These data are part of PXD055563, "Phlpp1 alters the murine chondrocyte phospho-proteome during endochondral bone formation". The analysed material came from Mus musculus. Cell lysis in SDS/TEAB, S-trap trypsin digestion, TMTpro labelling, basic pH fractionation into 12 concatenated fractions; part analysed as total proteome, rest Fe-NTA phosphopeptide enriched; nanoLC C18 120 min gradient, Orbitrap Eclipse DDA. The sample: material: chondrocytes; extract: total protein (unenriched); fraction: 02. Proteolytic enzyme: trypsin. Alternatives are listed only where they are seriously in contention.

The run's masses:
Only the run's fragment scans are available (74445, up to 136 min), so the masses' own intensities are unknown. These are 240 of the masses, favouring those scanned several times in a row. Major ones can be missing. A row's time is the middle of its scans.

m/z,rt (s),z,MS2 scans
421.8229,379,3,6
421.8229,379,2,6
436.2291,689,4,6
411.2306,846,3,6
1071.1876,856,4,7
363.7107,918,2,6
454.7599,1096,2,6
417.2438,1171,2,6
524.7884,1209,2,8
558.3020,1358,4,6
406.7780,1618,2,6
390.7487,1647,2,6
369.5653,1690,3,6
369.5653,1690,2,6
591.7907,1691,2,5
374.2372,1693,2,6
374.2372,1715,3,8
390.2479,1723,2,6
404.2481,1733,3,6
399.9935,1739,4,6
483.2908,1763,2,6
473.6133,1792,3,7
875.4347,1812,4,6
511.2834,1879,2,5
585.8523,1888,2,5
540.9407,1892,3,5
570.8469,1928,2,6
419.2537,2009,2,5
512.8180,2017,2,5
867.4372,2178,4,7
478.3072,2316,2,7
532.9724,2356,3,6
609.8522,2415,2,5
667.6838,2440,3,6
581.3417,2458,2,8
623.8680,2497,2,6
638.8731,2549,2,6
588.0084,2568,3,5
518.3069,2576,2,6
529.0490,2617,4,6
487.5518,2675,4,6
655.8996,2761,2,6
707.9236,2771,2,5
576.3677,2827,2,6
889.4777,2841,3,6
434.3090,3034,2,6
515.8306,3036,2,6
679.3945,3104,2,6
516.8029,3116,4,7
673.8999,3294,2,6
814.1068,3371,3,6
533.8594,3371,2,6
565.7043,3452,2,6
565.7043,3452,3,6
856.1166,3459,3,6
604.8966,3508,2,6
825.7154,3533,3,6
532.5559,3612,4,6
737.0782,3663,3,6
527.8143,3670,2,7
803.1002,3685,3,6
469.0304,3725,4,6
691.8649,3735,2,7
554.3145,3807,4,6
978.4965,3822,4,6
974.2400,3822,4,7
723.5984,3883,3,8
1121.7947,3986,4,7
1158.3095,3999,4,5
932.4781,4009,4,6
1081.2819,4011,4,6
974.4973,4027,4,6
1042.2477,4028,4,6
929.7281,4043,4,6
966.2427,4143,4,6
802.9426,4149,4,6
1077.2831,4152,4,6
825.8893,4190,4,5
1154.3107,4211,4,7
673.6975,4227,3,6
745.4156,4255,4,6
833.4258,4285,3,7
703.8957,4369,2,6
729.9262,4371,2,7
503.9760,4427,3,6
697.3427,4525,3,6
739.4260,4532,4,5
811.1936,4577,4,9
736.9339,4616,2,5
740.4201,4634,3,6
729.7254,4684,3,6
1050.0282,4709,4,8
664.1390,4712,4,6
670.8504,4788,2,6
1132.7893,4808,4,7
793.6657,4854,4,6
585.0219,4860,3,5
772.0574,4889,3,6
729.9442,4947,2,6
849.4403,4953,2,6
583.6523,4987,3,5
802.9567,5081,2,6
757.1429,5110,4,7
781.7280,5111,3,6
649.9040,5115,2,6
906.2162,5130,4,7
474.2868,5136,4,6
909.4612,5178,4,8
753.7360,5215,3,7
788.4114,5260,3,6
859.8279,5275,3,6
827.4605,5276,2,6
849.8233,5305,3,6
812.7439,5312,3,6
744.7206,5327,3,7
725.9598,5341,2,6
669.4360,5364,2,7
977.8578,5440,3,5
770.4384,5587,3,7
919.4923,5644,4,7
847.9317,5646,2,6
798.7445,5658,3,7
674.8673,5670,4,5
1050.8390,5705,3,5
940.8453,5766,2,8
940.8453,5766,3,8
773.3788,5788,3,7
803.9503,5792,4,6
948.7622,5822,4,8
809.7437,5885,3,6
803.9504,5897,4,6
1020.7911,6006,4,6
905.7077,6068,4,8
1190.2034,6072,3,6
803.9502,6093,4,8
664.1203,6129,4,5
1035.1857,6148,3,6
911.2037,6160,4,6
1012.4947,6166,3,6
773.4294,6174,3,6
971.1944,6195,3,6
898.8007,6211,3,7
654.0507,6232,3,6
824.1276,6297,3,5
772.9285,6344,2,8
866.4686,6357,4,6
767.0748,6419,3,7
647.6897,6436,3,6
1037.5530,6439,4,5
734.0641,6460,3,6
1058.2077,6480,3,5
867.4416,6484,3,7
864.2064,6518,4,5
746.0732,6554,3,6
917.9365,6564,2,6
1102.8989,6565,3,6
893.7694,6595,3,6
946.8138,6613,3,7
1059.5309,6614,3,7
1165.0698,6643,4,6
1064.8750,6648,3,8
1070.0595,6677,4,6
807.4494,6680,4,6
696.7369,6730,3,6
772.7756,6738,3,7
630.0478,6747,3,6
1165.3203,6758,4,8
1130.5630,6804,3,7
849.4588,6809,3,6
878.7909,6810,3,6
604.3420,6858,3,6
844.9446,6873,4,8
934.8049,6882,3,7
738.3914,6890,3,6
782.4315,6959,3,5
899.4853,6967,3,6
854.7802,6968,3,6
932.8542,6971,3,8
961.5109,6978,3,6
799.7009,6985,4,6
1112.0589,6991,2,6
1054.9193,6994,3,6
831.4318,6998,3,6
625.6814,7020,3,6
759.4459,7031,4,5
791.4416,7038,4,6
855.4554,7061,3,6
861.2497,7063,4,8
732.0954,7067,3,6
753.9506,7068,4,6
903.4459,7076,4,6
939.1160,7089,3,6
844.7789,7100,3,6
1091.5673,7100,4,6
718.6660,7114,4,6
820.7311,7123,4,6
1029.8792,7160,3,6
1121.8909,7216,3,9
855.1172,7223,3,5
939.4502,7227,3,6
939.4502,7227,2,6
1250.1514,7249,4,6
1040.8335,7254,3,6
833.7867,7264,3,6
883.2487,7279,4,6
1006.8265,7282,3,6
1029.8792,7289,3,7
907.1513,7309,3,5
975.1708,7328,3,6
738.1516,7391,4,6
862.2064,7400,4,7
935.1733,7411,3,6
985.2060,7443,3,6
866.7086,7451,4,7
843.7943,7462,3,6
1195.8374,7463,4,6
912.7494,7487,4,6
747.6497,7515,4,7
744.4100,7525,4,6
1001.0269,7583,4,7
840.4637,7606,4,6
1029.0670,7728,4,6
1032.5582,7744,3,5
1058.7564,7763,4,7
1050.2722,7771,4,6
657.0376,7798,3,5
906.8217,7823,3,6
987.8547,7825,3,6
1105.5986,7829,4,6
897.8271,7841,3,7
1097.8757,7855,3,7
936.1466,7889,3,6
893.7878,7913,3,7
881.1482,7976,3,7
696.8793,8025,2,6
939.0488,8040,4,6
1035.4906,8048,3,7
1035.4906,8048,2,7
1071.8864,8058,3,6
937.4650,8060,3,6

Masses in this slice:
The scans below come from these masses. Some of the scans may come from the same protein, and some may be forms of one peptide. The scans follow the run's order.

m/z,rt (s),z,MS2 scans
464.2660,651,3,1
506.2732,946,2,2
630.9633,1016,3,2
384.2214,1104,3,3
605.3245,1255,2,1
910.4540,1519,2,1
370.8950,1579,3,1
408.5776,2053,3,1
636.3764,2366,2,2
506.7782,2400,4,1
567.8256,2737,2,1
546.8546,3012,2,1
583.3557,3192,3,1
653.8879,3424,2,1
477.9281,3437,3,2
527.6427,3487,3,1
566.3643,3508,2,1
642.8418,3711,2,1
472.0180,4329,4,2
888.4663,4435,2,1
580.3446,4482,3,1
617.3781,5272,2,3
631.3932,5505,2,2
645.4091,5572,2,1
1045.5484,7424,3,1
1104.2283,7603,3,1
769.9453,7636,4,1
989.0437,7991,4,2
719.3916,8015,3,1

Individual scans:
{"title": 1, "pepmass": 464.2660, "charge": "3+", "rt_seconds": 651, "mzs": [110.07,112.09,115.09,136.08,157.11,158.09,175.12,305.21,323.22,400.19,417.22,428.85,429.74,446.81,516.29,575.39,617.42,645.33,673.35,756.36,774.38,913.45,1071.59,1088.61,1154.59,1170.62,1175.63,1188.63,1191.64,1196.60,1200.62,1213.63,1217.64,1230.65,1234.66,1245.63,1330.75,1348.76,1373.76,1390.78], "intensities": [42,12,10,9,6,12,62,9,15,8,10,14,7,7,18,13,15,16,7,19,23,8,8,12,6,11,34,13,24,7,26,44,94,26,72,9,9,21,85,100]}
Ions assigned: 175.12 = y1 | 417.22 = y3 | 516.29 = y4 | 645.33 = y5 | 774.38 = y6 | 617.42 = b2 | 1088.61 = b6 | 157.11 = y1-H2O | 158.09 = y1-NH3 | 400.19 = y3-NH3 | 756.36 = y6-H2O | 913.45 = y7-NH3 | 429.74 = b4-NH3 2+ | 1071.59 = b6-NH3 | 1390.78 = precursor | 112.09 = immonium R-NH3 | 305.21 = intact tag
Best match: [+304.2071]-RREEVNQR - 99%
Source protein: Nuclear receptor-binding protein (Nrbp1, Q99J45)

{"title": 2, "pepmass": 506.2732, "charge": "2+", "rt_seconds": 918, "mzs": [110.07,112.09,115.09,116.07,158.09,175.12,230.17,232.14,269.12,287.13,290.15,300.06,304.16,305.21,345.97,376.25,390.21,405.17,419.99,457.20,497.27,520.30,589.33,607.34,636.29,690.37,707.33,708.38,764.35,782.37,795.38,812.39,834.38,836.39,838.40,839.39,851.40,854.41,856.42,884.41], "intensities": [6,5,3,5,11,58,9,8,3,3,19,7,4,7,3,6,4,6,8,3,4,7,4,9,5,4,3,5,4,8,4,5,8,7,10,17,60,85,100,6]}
Ions assigned: 175.12 = y1 | 304.16 = y2 | 636.29 = y6 | 376.25 = b1 | 520.30 = b3 | 607.34 = b4 | 708.38 = b5 | 158.09 = y1-NH3 | 287.13 = y2-NH3 | 589.33 = b4-H2O | 690.37 = b5-H2O | 497.27 = precursor-H2O 2+ | 112.09 = immonium R-NH3 | 305.21 = intact tag
Best match: [+304.2071]-ASGSTER - 99%
Source protein: AP-5 complex subunit zeta-1 (Ap5z1, Q3U829)

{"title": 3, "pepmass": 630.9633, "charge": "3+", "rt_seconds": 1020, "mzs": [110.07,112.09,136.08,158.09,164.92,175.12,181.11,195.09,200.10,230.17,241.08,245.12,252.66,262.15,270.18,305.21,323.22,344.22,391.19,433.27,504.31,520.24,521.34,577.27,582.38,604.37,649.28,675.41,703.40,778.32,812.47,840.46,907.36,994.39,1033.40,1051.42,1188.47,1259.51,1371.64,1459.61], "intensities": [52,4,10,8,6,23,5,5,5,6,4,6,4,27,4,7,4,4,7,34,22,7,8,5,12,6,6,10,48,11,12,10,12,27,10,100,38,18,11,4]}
Ions assigned: 175.12 = y1 | 262.15 = y2 | 391.19 = y3 | 520.24 = y4 | 649.28 = y5 | 778.32 = y6 | 907.36 = y7 | 994.39 = y8 | 1051.42 = y9 | 1188.47 = y10 | 1259.51 = y11 | 433.27 = b1 | 504.31 = b2 | 703.40 = b4 | 840.46 = b5 | 1371.64 = b10 | 158.09 = y1-NH3 | 245.12 = y2-NH3 | 1033.40 = y9-H2O | 604.37 = a3 | 675.41 = a4 | 812.47 = a5 | 195.09 = int. HG | 200.10 = int. AQ | 110.07 = immonium H | 112.09 = immonium R-NH3 | 305.21 = intact tag
Best match: [+304.2071]-QAQAHGSEEEEESR - 99%
Source protein: DnaJ homolog subfamily C member 17 (Dnajc17, Q91WT4)

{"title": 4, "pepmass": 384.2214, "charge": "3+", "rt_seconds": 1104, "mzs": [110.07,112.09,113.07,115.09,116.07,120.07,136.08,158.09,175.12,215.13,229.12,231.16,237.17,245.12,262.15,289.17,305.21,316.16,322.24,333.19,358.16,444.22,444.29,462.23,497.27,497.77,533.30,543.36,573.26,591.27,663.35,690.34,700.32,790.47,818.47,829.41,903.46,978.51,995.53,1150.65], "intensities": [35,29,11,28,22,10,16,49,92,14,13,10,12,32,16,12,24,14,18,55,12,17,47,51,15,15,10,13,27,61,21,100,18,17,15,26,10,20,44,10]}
Ions assigned: 175.12 = y1 | 262.15 = y2 | 333.19 = y3 | 462.23 = y4 | 591.27 = y5 | 690.34 = y6 | 231.16 = b1 2+ | 818.47 = b4 | 158.09 = y1-NH3 | 245.12 = y2-NH3 | 316.16 = y3-NH3 | 444.22 = y4-H2O | 573.26 = y5-H2O | 543.36 = b2-NH3 | 790.47 = a4 | 1150.65 = precursor | 229.12 = int. VE | 358.16 = int. VEE | 112.09 = immonium R-NH3 | 305.21 = intact tag
Best match: [+304.2071]-RVEEASR - 99%
Source protein: Nuclear pore glycoprotein p62 (Nup62, Q63850)

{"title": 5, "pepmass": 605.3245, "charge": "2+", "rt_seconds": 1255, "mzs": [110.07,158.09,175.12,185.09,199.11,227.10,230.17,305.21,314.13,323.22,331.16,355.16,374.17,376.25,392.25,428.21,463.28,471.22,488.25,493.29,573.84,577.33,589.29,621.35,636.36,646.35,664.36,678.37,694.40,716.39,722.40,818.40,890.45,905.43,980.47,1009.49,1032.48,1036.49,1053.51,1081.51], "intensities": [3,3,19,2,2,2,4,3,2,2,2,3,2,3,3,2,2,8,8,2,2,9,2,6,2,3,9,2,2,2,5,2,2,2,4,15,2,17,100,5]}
Ions assigned: 175.12 = y1 | 488.25 = y4 | 589.29 = y5 | 818.40 = y7 | 392.25 = b1 | 493.29 = b2 | 621.35 = b3 | 722.40 = b4 | 158.09 = y1-NH3 | 374.17 = y3-NH3 | 471.22 = y4-NH3 | 694.40 = a4 | 314.13 = int. PSE | 331.16 = int. TQT | 428.21 = int. TQTP | 305.21 = intact tag
Best match: [+304.2071]-STQTPSER - 99%
Source protein: AP-5 complex subunit zeta-1 (Ap5z1, Q3U829)

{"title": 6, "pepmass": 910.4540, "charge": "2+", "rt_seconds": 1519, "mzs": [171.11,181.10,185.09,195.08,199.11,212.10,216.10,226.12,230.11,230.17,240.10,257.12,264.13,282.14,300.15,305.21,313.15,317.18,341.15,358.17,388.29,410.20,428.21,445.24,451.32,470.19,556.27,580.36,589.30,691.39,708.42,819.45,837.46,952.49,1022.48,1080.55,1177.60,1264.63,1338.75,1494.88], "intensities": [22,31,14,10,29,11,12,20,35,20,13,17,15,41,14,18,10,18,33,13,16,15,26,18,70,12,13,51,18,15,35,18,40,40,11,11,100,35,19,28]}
Ions assigned: 451.32 = y1 | 580.36 = y2 | 708.42 = y3 | 837.46 = y4 | 952.49 = y5 | 1080.55 = y6 | 1177.60 = y7 | 589.30 = y7 2+ | 1264.63 = y8 | 199.11 = b2 | 300.15 = b3 | 428.21 = b4 | 556.27 = b5 | 691.39 = y3-NH3 | 819.45 = y4-H2O | 181.10 = b2-H2O | 282.14 = b3-H2O | 410.20 = b4-H2O | 171.11 = a2 | 185.09 = int. SP | 212.10 = int. TQ-H2O | 216.10 = int. QS | 226.12 = int. PQ | 230.11 = int. TQ | 257.12 = int. QQ | 313.15 = int. QSP | 341.15 = int. PQD | 358.17 = int. TQQ | 470.19 = int. PQDE | 305.21 = intact tag
Best match: PTTQQSPQDEQEK[+304.2071] - 99%
Source protein: Vacuolar protein sorting-associated protein 35 (Vps35, Q9EQH3)

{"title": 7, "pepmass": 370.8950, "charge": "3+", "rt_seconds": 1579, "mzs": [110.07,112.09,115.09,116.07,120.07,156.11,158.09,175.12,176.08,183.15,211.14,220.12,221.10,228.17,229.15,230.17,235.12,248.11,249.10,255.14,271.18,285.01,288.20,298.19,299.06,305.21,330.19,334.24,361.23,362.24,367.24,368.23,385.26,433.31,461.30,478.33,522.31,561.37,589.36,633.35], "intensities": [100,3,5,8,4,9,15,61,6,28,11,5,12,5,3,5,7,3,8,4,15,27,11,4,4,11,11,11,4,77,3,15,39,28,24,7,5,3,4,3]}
Ions assigned: 175.12 = y1 | 288.20 = y2 | 385.26 = y3 | 522.31 = y4 | 362.24 = b1 | 461.30 = b2 | 589.36 = b3 | 158.09 = y1-NH3 | 271.18 = y2-NH3 | 367.24 = y3-H2O | 368.23 = y3-NH3 | 633.35 = y5-NH3 | 334.24 = a1 | 433.31 = a2 | 561.37 = a3 | 183.15 = int. PL-CO | 211.14 = int. PL | 235.12 = int. HP | 110.07 = immonium H | 112.09 = immonium R-NH3 | 305.21 = intact tag
Best match: [+304.2071]-GVQHPLR - 99%
Source protein: Vacuolar protein sorting-associated protein 35 (Vps35, Q9EQH3)

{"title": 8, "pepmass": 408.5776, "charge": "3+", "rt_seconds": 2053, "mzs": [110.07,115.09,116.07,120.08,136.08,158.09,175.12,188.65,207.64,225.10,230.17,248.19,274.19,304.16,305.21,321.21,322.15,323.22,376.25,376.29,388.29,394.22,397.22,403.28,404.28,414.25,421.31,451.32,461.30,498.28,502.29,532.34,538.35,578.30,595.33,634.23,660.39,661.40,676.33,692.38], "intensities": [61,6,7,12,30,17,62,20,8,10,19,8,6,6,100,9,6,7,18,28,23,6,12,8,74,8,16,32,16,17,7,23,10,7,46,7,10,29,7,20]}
Ions assigned: 175.12 = y1 | 274.19 = y2 | 498.28 = y4 | 595.33 = y5 | 692.38 = y6 | 404.28 = b1 | 532.34 = b2 | 158.09 = y1-NH3 | 394.22 = y3-NH3 | 578.30 = y5-NH3 | 376.29 = a1 | 225.10 = int. SH | 322.15 = int. PSH | 110.07 = immonium H | 305.21 = intact tag
Best match: [+304.2071]-VQPPSHVR - 99%
Source protein: USP6 N-terminal-like protein (Usp6nl, Q80XC3)

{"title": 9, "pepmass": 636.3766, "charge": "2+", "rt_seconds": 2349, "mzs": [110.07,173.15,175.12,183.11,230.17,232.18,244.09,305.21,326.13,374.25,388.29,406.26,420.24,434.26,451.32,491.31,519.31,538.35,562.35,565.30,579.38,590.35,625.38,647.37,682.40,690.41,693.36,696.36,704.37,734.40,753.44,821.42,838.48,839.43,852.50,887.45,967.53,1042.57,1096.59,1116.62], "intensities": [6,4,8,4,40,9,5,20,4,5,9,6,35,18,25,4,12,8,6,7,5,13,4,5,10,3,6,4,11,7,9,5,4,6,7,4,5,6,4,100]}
Ions assigned: 451.32 = y1 | 538.35 = y2 | 625.38 = y3 | 682.40 = y4 | 753.44 = y5 | 852.50 = y6 | 420.24 = b1 | 519.31 = b2 | 590.35 = b3 | 647.37 = b4 | 734.40 = b5 | 491.31 = a2 | 562.35 = a3 | 305.21 = intact tag
Best match: [+304.2071]-DVAGSSK[+304.2071] - 99%
Source protein: G patch domain-containing protein 8 (Gpatch8, A2A6A1)

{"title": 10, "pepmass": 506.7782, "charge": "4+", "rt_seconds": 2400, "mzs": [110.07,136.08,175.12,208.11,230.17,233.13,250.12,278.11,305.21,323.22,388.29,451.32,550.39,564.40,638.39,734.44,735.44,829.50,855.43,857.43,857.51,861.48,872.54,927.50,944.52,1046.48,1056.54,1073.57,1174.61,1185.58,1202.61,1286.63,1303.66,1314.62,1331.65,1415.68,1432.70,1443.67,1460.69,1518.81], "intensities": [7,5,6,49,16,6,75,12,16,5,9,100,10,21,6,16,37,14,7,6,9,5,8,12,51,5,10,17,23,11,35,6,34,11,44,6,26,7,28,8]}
Ions assigned: 451.32 = y1 | 564.40 = y2 | 829.50 = b4 | 944.52 = b5 | 1073.57 = b6 | 1202.61 = b7 | 1331.65 = b8 | 1460.69 = b9 | 927.50 = b5-NH3 | 1056.54 = b6-NH3 | 1185.58 = b7-NH3 | 1314.62 = b8-NH3 | 1443.67 = b9-NH3 | 1174.61 = a7 | 1303.66 = a8 | 1432.70 = a9 | 305.21 = intact tag
Best match: [+304.2071]-RPRDDEEEELK[+304.2071] - 99%
Source protein: Beta-catenin-like protein 1 (Ctnnbl1, Q9CWL8)

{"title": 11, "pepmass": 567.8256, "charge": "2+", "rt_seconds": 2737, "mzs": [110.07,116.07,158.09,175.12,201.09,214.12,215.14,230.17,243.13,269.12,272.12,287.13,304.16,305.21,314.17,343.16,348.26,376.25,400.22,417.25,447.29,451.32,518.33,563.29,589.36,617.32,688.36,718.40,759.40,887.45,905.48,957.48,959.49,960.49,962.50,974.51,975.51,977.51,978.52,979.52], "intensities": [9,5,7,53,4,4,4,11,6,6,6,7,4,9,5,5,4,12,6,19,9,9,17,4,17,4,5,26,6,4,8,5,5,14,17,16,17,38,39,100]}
Ions assigned: 175.12 = y1 | 304.16 = y2 | 417.25 = y3 | 617.32 = y5 | 688.36 = y6 | 759.40 = y7 | 376.25 = b1 | 447.29 = b2 | 518.33 = b3 | 589.36 = b4 | 718.40 = b5 | 158.09 = y1-NH3 | 287.13 = y2-NH3 | 400.22 = y3-NH3 | 348.26 = a1 | 214.12 = int. AAA | 272.12 = int. AAE | 314.17 = int. AEL | 343.16 = int. AAAE | 305.21 = intact tag
Best match: [+304.2071]-AAAAELER - 99%
Source protein: Hexosyltransferase (mKIAA1402, Q80TE1)

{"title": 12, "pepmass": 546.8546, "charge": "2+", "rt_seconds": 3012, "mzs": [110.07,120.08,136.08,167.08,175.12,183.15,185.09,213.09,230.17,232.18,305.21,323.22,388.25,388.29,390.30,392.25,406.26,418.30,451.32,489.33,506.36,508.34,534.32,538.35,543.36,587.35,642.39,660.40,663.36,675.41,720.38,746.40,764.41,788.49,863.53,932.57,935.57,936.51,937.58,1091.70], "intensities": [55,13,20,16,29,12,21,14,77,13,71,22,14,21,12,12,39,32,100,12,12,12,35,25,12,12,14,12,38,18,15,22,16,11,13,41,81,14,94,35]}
Ions assigned: none
Best match: unidentified

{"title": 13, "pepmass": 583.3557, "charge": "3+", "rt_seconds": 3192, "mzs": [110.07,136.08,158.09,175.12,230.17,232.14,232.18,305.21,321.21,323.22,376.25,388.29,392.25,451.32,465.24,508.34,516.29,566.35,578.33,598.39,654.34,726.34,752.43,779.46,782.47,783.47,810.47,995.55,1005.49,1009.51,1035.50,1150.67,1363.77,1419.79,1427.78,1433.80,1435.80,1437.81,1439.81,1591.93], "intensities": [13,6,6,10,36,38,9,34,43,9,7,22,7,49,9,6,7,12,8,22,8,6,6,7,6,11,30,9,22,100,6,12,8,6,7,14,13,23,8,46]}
Ions assigned: 451.32 = y1 | 598.39 = y2 | 810.47 = y4 | 392.25 = b1 | 1150.67 = b5 | 305.21 = intact tag
Best match: [+304.2071]-SK[+304.2071]NPDFK[+304.2071] - 98%
Source protein: Spliceosome associated factor 3, U4/U6 recycling protein (Sart3, Q9JLI8)

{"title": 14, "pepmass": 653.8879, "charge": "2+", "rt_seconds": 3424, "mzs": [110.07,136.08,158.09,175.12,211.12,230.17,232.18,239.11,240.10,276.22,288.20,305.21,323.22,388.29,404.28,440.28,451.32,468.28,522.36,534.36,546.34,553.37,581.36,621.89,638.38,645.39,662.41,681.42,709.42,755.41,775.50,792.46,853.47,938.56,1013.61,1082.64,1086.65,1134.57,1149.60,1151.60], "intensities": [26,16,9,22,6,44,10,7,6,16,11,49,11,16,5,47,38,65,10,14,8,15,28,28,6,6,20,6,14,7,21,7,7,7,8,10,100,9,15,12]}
Ions assigned: none
Best match: unidentified

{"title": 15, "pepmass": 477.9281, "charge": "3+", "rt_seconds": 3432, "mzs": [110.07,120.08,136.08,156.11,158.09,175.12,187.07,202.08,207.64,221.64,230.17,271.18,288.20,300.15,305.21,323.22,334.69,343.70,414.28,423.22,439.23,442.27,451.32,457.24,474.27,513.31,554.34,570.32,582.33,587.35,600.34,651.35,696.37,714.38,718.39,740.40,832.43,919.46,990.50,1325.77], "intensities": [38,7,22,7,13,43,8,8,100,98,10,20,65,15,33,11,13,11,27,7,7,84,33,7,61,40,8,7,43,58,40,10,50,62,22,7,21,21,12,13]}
Ions assigned: 175.12 = y1 | 288.20 = y2 | 474.27 = y4 | 587.35 = y5 | 718.39 = y6 | 832.43 = y7 | 919.46 = y8 | 990.50 = y9 | 442.27 = b1 | 221.64 = b1 2+ | 513.31 = b2 | 600.34 = b3 | 714.38 = b4 | 423.22 = b5 2+ | 158.09 = y1-NH3 | 271.18 = y2-NH3 | 457.24 = y4-NH3 | 570.32 = y5-NH3 | 582.33 = b3-H2O | 696.37 = b4-H2O | 414.28 = a1 | 187.07 = int. GE | 202.08 = int. SN | 300.15 = int. LGE | 110.07 = immonium H | 305.21 = intact tag
Best match: [+304.2071]-HASNMLGELR - 99%
Source protein: Vacuolar protein sorting-associated protein 35 (Vps35, Q9EQH3)

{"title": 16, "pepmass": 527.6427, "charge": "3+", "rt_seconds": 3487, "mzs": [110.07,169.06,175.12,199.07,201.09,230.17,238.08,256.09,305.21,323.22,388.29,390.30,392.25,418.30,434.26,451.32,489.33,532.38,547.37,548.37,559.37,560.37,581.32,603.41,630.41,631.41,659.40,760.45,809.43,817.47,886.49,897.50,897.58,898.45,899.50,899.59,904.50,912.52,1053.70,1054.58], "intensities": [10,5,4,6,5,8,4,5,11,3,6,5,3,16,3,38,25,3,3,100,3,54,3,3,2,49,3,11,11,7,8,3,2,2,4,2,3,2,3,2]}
Ions assigned: 451.32 = y1 | 548.37 = y2 | 418.30 = b1 | 489.33 = b2 | 560.37 = b3 | 631.41 = b4 | 760.45 = b5 | 817.47 = b6 | 904.50 = b7 | 659.40 = y3-H2O | 886.49 = b7-H2O | 390.30 = a1 | 532.38 = a3 | 603.41 = a4 | 201.09 = int. AE | 305.21 = intact tag
Best match: [+304.2071]-LAAAEGSEPK[+304.2071] - 99%
Source protein: Protein phosphatase inhibitor 2 (Ppp1r2, Q9DCL8)

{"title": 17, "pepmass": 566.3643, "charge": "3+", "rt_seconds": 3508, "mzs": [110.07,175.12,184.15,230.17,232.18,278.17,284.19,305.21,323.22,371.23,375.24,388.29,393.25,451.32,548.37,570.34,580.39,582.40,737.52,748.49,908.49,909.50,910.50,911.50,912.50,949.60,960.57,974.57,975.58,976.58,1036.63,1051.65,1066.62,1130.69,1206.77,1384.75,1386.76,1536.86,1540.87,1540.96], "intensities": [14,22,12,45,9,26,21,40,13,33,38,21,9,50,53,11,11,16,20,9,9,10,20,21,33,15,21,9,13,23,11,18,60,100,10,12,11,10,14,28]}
Ions assigned: 451.32 = y1 | 548.37 = y2 | 748.49 = y4 | 960.57 = y6 | 737.52 = b1 | 949.60 = b3 | 1036.63 = b4 | 305.21 = intact tag
Best match: [+304.2071]-K[+304.2071]PDSLPK[+304.2071] - 99%
Source protein: Uncharacterized protein C19orf47 homolog (Q8R3Y5)

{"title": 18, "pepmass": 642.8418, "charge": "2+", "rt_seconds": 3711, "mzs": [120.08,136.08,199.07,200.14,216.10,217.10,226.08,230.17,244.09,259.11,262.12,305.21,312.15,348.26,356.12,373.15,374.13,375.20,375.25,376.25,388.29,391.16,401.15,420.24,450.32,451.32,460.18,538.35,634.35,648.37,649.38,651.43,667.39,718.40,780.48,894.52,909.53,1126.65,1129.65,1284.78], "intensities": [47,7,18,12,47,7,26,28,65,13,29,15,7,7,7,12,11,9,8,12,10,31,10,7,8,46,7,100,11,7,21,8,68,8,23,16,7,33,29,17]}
Ions assigned: 451.32 = y1 | 538.35 = y2 | 667.39 = y3 | 780.48 = y4 | 894.52 = y5 | 244.09 = b2 | 391.16 = b3 | 649.38 = y3-H2O | 226.08 = b2-H2O | 373.15 = b3-H2O | 374.13 = b3-NH3 | 216.10 = a2 | 262.12 = int. FN | 375.20 = int. FNL | 120.08 = immonium F | 305.21 = intact tag
Best match: NEFNLESK[+304.2071] - 99%
Source protein: Ras-related protein Rab-11B (Rab11b, P46638) (or a close relative)

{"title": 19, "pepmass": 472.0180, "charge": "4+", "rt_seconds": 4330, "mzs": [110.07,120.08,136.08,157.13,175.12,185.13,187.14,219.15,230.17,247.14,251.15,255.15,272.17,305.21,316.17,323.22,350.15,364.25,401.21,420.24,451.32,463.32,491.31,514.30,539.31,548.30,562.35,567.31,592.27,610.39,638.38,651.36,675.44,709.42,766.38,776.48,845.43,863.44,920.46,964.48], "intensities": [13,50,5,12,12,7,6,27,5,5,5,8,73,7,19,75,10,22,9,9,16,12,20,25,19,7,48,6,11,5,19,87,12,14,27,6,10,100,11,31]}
Ions assigned: 175.12 = y1 | 272.17 = y2 | 401.21 = y3 | 514.30 = y4 | 651.36 = y5 | 766.38 = y6 | 863.44 = y7 | 964.48 = y8 | 638.38 = b3 | 255.15 = y2-NH3 | 845.43 = y7-H2O | 610.39 = a3 | 157.13 = int. AI-CO | 185.13 = int. AI | 251.15 = int. HL | 350.15 = int. PDH | 592.27 = int. PDHLE | 110.07 = immonium H | 120.08 = immonium F | 305.21 = intact tag
Best match: [+304.2071]-VFSVAITPDHLEPR - 98%
Source protein: Collagen alpha-1(VI) chain (Col6a1, Q04857)

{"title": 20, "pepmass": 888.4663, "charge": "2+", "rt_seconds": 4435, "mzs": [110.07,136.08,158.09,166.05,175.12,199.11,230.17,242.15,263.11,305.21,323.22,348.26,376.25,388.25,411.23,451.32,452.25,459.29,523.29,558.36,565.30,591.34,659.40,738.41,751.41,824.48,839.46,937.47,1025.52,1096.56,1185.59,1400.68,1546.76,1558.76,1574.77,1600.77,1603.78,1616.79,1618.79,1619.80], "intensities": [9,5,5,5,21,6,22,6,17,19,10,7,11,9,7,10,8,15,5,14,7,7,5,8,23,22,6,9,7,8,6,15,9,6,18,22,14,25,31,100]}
Ions assigned: 175.12 = y1 | 751.41 = y6 | 937.47 = y8 | 1185.59 = y10 | 1400.68 = y13 | 376.25 = b1 | 591.34 = b4 | 738.41 = b5 | 839.46 = b6 | 1025.52 = b8 | 1096.56 = b9 | 158.09 = y1-NH3 | 348.26 = a1 | 136.08 = immonium Y | 305.21 = intact tag
Best match: [+304.2071]-AGGTFTGEALQYTR - 99%
Source protein: Collagen alpha-1(VI) chain (Col6a1, Q04857)

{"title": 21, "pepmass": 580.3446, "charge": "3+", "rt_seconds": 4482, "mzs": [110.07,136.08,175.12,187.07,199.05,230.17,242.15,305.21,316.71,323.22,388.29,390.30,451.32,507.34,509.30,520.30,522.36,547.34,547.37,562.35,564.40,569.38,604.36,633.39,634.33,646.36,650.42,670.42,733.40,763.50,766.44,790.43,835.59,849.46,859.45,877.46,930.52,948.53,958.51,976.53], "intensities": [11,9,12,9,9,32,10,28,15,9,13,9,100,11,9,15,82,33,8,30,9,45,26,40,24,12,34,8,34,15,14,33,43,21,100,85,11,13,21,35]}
Ions assigned: 451.32 = y1 | 522.36 = y2 | 650.42 = y3 | 763.50 = y4 | 547.34 = b2 | 604.36 = b3 | 733.40 = b4 | 790.43 = b5 | 877.46 = b6 | 976.53 = b7 | 633.39 = y3-NH3 | 859.45 = b6-H2O | 958.51 = b7-H2O | 390.30 = a1 | 849.46 = a6 | 948.53 = a7 | 187.07 = int. EG | 242.15 = int. LQ | 305.21 = intact tag
Best match: [+304.2071]-IEGEGSVLQAK[+304.2071] - 99%
Source protein: Major vault protein (Mvp, Q9EQK5)

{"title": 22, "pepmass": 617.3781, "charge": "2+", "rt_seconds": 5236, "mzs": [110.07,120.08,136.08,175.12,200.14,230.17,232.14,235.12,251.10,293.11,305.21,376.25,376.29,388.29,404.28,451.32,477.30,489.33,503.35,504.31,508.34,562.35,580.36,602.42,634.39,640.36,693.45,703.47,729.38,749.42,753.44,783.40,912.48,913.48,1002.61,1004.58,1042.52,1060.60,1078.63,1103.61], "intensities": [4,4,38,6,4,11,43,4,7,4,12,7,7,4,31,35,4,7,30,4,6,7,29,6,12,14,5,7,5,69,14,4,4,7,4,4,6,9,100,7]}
Ions assigned: 175.12 = y1 | 232.14 = y2 | 376.25 = b1 | 489.33 = b2 | 602.42 = b3 | 703.47 = b4 | 1002.61 = b7 | 305.21 = intact tag
Best match: [+304.2071]-ALLTLADGR - 90%
Source protein: Annexin A3 (Anxa3, O35639)
Apparently also in the isolation window: [+304.2071]-VVMDYENLEK[+304.2071] (3+), giving 451.32 = y1 | 503.35 = b2 | 580.36 = y2 | 634.39 = b3 | 693.45 = y3 | 749.42 = b4 | 912.48 = b5

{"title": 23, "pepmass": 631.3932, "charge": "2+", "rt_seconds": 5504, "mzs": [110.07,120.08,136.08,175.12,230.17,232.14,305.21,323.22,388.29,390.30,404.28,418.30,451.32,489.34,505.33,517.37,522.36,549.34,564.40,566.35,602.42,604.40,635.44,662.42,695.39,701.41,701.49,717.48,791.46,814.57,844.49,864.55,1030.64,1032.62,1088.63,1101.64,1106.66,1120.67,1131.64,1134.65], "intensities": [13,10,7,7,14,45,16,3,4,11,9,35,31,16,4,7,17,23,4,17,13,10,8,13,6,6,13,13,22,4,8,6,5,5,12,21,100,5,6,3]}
Ions assigned: 175.12 = y1 | 232.14 = y2 | 844.49 = y8 | 418.30 = b1 | 489.34 = b2 | 602.42 = b3 | 701.49 = b4 | 814.57 = b5 | 1030.64 = b7 | 390.30 = a1 | 305.21 = intact tag
Best match: [+304.2071]-IALVITDGR - 99%
Source protein: Collagen alpha-1(VI) chain (Col6a1, Q04857)

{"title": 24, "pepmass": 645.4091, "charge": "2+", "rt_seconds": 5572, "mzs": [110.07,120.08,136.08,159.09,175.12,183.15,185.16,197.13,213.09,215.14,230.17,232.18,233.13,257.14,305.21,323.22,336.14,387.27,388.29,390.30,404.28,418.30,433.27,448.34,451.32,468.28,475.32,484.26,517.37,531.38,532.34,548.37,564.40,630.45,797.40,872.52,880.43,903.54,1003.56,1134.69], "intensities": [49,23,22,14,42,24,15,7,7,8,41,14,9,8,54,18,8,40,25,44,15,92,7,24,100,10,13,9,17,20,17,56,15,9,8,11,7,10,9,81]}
Ions assigned: 175.12 = y1 | 387.27 = y3 | 872.52 = y8 | 418.30 = b1 | 531.38 = b2 | 630.45 = b3 | 903.54 = b6 | 390.30 = a1 | 305.21 = intact tag
Best match: [+304.2071]-ILVGTN[+0.9840]LVR - 98%
Source protein: Vacuolar protein sorting-associated protein 35 (Vps35, Q9EQH3)

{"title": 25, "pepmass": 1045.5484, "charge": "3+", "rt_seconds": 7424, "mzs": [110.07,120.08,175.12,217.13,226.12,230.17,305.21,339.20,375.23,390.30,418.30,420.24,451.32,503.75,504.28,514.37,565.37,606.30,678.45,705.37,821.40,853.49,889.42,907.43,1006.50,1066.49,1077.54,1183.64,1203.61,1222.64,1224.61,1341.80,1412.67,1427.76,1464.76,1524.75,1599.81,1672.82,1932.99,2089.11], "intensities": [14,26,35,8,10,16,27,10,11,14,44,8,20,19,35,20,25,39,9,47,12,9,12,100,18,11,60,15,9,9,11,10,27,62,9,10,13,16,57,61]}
Ions assigned: 175.12 = y1 | 514.37 = y4 | 853.49 = y7 | 1183.64 = y11 | 1427.76 = y13 | 1599.81 = y15 | 420.24 = b1 | 606.30 = b3 | 705.37 = b4 | 907.43 = b6 | 1006.50 = b7 | 1077.54 = b8 | 1224.61 = b9 | 889.42 = b6-H2O | 110.07 = immonium H | 120.08 = immonium F | 305.21 = intact tag
Best match: [+304.2071]-DADVSDVAFLVVGDPFGATTHSDLILR - 99%
Source protein: Diphthine methyl ester synthase (Dph5, Q9CWQ0)

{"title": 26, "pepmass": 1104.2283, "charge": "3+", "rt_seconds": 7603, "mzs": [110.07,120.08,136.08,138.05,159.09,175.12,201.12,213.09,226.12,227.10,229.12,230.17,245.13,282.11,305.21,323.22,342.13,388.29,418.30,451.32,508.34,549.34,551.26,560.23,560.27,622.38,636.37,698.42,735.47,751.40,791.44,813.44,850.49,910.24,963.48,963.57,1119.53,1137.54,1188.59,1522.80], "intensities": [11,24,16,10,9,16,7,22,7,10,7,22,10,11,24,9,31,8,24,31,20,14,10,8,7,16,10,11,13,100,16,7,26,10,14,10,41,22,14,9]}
Ions assigned: 451.32 = y1 | 508.34 = y2 | 622.38 = y3 | 735.47 = y4 | 850.49 = y5 | 963.57 = y6 | 1522.80 = y11 | 418.30 = b1 | 549.34 = b2 | 636.37 = b3 | 751.40 = b4 | 963.48 = b6 | 1137.54 = b8 | 1119.53 = b8-H2O | 201.12 = int. SI | 213.09 = int. DP | 227.10 = int. PE | 229.12 = int. ID | 342.13 = int. PED | 560.23 = int. PEDFA | 120.08 = immonium F | 136.08 = immonium Y | 305.21 = intact tag
Best match: [+304.2071]-LMSDPDSSIIDFYPEDFAIDLNGK[+304.2071] - 99%
Source protein: 5'-3' exoribonuclease 2 (Xrn2, Q9DBR1)

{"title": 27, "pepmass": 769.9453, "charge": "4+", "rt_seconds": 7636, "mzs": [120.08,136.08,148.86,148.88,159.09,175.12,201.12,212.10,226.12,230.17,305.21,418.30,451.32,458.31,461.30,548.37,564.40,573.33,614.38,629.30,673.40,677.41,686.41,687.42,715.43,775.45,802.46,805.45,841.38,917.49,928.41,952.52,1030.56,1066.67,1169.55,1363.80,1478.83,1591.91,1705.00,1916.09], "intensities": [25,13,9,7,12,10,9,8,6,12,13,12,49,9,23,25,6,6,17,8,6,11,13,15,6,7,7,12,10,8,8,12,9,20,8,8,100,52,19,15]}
Ions assigned: 451.32 = y1 | 614.38 = y2 | 715.43 = y3 | 802.46 = y4 | 917.49 = y5 | 1030.56 = y6 | 418.30 = b1 | 1066.67 = b4 | 1363.80 = b7 | 1478.83 = b8 | 1591.91 = b9 | 1705.00 = b10 | 673.40 = b7-H2O 2+ | 1916.09 = b12-H2O | 136.08 = immonium Y | 305.21 = intact tag
Best match: [+304.2071]-LSK[+304.2071]EPAEDILQTLLDSTYK[+304.2071] - 99%
Source protein: Lanosterol 14-alpha demethylase (Cyp51a1, Q8K0C4)

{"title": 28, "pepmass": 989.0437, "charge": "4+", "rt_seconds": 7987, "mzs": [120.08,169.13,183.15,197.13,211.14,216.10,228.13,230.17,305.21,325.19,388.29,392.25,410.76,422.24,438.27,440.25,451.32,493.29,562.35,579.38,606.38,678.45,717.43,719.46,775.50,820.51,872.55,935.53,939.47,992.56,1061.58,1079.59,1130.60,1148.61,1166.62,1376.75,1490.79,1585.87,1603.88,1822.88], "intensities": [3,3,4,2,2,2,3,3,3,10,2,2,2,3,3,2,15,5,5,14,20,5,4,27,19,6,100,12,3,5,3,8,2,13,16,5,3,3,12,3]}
Ions assigned: 451.32 = y1 | 579.38 = y2 | 678.45 = y3 | 775.50 = y4 | 872.55 = y5 | 392.25 = b1 | 493.29 = b2 | 606.38 = b3 | 719.46 = b4 | 820.51 = b5 | 935.53 = b6 | 992.56 = b7 | 1079.59 = b8 | 1166.62 = b9 | 1376.75 = b11 | 1490.79 = b12 | 1603.88 = b13 | 562.35 = y2-NH3 | 1061.58 = b8-H2O | 1148.61 = b9-H2O | 1585.87 = b13-H2O | 169.13 = int. PV-CO | 183.15 = int. PI-CO | 197.13 = int. PV | 211.14 = int. PI | 216.10 = int. NT | 228.13 = int. IN | 325.19 = int. PIN | 422.24 = int. QPPV | 438.27 = int. PINL | 120.08 = immonium F | 305.21 = intact tag
Best match: [+304.2071]-STLITDGSSPINLFNTAFGLLGLGSDGQPPVQK[+304.2071] - 99%
Source protein: Major vault protein (Mvp, Q9EQK5)

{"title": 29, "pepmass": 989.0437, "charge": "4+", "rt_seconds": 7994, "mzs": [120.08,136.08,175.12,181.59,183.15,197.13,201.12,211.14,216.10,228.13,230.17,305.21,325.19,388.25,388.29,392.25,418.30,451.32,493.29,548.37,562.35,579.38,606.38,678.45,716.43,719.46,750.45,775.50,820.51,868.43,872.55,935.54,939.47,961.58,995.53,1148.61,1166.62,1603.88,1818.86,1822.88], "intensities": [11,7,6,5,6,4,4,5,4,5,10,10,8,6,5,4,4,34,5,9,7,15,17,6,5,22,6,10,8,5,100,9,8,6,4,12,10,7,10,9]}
Same precursor as scan 28 and at about the same time. Shared peaks include scan 28's b6, b9, b13, y1, y2, y3, y4 and y5.
Ions assigned: 451.32 = y1 | 579.38 = y2 | 678.45 = y3 | 775.50 = y4 | 388.25 = y4 2+ | 872.55 = y5 | 392.25 = b1 | 493.29 = b2 | 606.38 = b3 | 719.46 = b4 | 820.51 = b5 | 935.54 = b6 | 1166.62 = b9 | 1603.88 = b13 | 562.35 = y2-NH3 | 1148.61 = b9-H2O | 183.15 = int. PI-CO | 197.13 = int. PV | 211.14 = int. PI | 216.10 = int. NT | 228.13 = int. IN | 325.19 = int. PIN | 120.08 = immonium F | 305.21 = intact tag
Best match: [+304.2071]-STLITDGSSPINLFNTAFGLLGLGSDGQPPVQK[+304.2071] - 90%
Source protein: Major vault protein (Mvp, Q9EQK5)

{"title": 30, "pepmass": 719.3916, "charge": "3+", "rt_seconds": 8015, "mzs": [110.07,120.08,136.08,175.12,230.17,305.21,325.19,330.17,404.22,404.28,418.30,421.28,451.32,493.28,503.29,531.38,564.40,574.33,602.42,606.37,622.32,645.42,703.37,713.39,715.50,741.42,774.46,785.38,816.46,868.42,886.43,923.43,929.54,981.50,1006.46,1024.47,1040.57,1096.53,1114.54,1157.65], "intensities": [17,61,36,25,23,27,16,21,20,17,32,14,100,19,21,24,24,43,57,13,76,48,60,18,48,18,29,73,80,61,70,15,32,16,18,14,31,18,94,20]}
Ions assigned: 175.12 = y1 | 404.22 = y3 | 503.29 = y4 | 574.33 = y5 | 703.37 = y6 | 816.46 = y7 | 929.54 = y8 | 1157.65 = y10 | 493.28 = b2 | 622.32 = b3 | 785.38 = b4 | 886.43 = b5 | 1114.54 = b7 | 868.42 = b5-H2O | 981.50 = b6-H2O | 1096.53 = b7-H2O | 330.17 = int. TLD | 136.08 = immonium Y | 305.21 = intact tag
Best match: [+304.2071]-GMEYTLDLLLEAVTQR - 99%
Source protein: Hexosyltransferase (mKIAA1402, Q80TE1)

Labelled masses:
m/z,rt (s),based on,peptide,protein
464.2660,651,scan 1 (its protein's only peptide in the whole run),[+304.2071]-RREEVNQR,Nrbp1 (rests on one peptide)
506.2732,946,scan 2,[+304.2071]-ASGSTER,Ap5z1
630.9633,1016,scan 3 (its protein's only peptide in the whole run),[+304.2071]-QAQAHGSEEEEESR,Dnajc17 (rests on one peptide)
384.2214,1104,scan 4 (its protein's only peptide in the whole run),[+304.2071]-RVEEASR,Nup62 (rests on one peptide)
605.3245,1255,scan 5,[+304.2071]-STQTPSER,Ap5z1
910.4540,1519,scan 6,PTTQQSPQDEQEK[+304.2071],Vps35
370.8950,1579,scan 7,[+304.2071]-GVQHPLR,Vps35
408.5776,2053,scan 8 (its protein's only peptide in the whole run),[+304.2071]-VQPPSHVR,Usp6nl (rests on one peptide)
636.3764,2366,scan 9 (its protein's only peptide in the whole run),[+304.2071]-DVAGSSK[+304.2071],Gpatch8 (rests on one peptide)
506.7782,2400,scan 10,[+304.2071]-RPRDDEEEELK[+304.2071],Ctnnbl1
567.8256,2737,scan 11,[+304.2071]-AAAAELER,Hexosyltransferase (Q80TE1)
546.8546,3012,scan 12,unassigned,-
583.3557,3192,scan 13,[+304.2071]-SK[+304.2071]NPDFK[+304.2071],Sart3
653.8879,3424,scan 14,unassigned,-
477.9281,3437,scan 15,[+304.2071]-HASNMLGELR,Vps35
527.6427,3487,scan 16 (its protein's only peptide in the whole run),[+304.2071]-LAAAEGSEPK[+304.2071],Ppp1r2 (rests on one peptide)
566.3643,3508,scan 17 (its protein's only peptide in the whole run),[+304.2071]-K[+304.2071]PDSLPK[+304.2071],Uncharacterized protein C19orf47 homolog (Q8R3Y5) (rests on one peptide)
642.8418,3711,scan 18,NEFNLESK[+304.2071],Rab11b (or a close relative)
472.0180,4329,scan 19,[+304.2071]-VFSVAITPDHLEPR,Col6a1
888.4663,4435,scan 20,[+304.2071]-AGGTFTGEALQYTR,Col6a1
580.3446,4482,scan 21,[+304.2071]-IEGEGSVLQAK[+304.2071],Mvp
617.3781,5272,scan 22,[+304.2071]-ALLTLADGR,Anxa3
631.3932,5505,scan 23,[+304.2071]-IALVITDGR,Col6a1
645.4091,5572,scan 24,[+304.2071]-ILVGTN[+0.9840]LVR,Vps35
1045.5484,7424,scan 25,[+304.2071]-DADVSDVAFLVVGDPFGATTHSDLILR,Dph5
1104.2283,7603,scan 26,[+304.2071]-LMSDPDSSIIDFYPEDFAIDLNGK[+304.2071],Xrn2
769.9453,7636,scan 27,[+304.2071]-LSK[+304.2071]EPAEDILQTLLDSTYK[+304.2071],Cyp51a1
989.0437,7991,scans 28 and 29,[+304.2071]-STLITDGSSPINLFNTAFGLLGLGSDGQPPVQK[+304.2071],Mvp
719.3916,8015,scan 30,[+304.2071]-GMEYTLDLLLEAVTQR,Hexosyltransferase (Q80TE1)

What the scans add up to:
- Scans 2 and 5: 2 peptides of AP-5 complex subunit zeta-1 (Ap5z1, Q3U829). These scans cover residues 486-493 and 526-532 of its 807 residues.
- Scans 6, 7, 15 and 24: 4 peptides of Vacuolar protein sorting-associated protein 35 (Vps35, Q9EQH3). These scans cover residues 2-14, 45-54, 139-145 and 218-226 of its 796 residues.
- Scans 11 and 30: 2 peptides of Hexosyltransferase (mKIAA1402, Q80TE1). These scans cover residues 456-471 and 561-568 of its 783 residues.
- Scans 19, 20 and 23: 3 peptides of Collagen alpha-1(VI) chain (Col6a1, Q04857). These scans cover residues 185-198, 697-710 and 722-730 of its 1025 residues.
- Scans 21, 28 and 29: 2 peptides of Major vault protein (Mvp, Q9EQK5). These scans cover residues 735-745 and 829-861 of its 861 residues.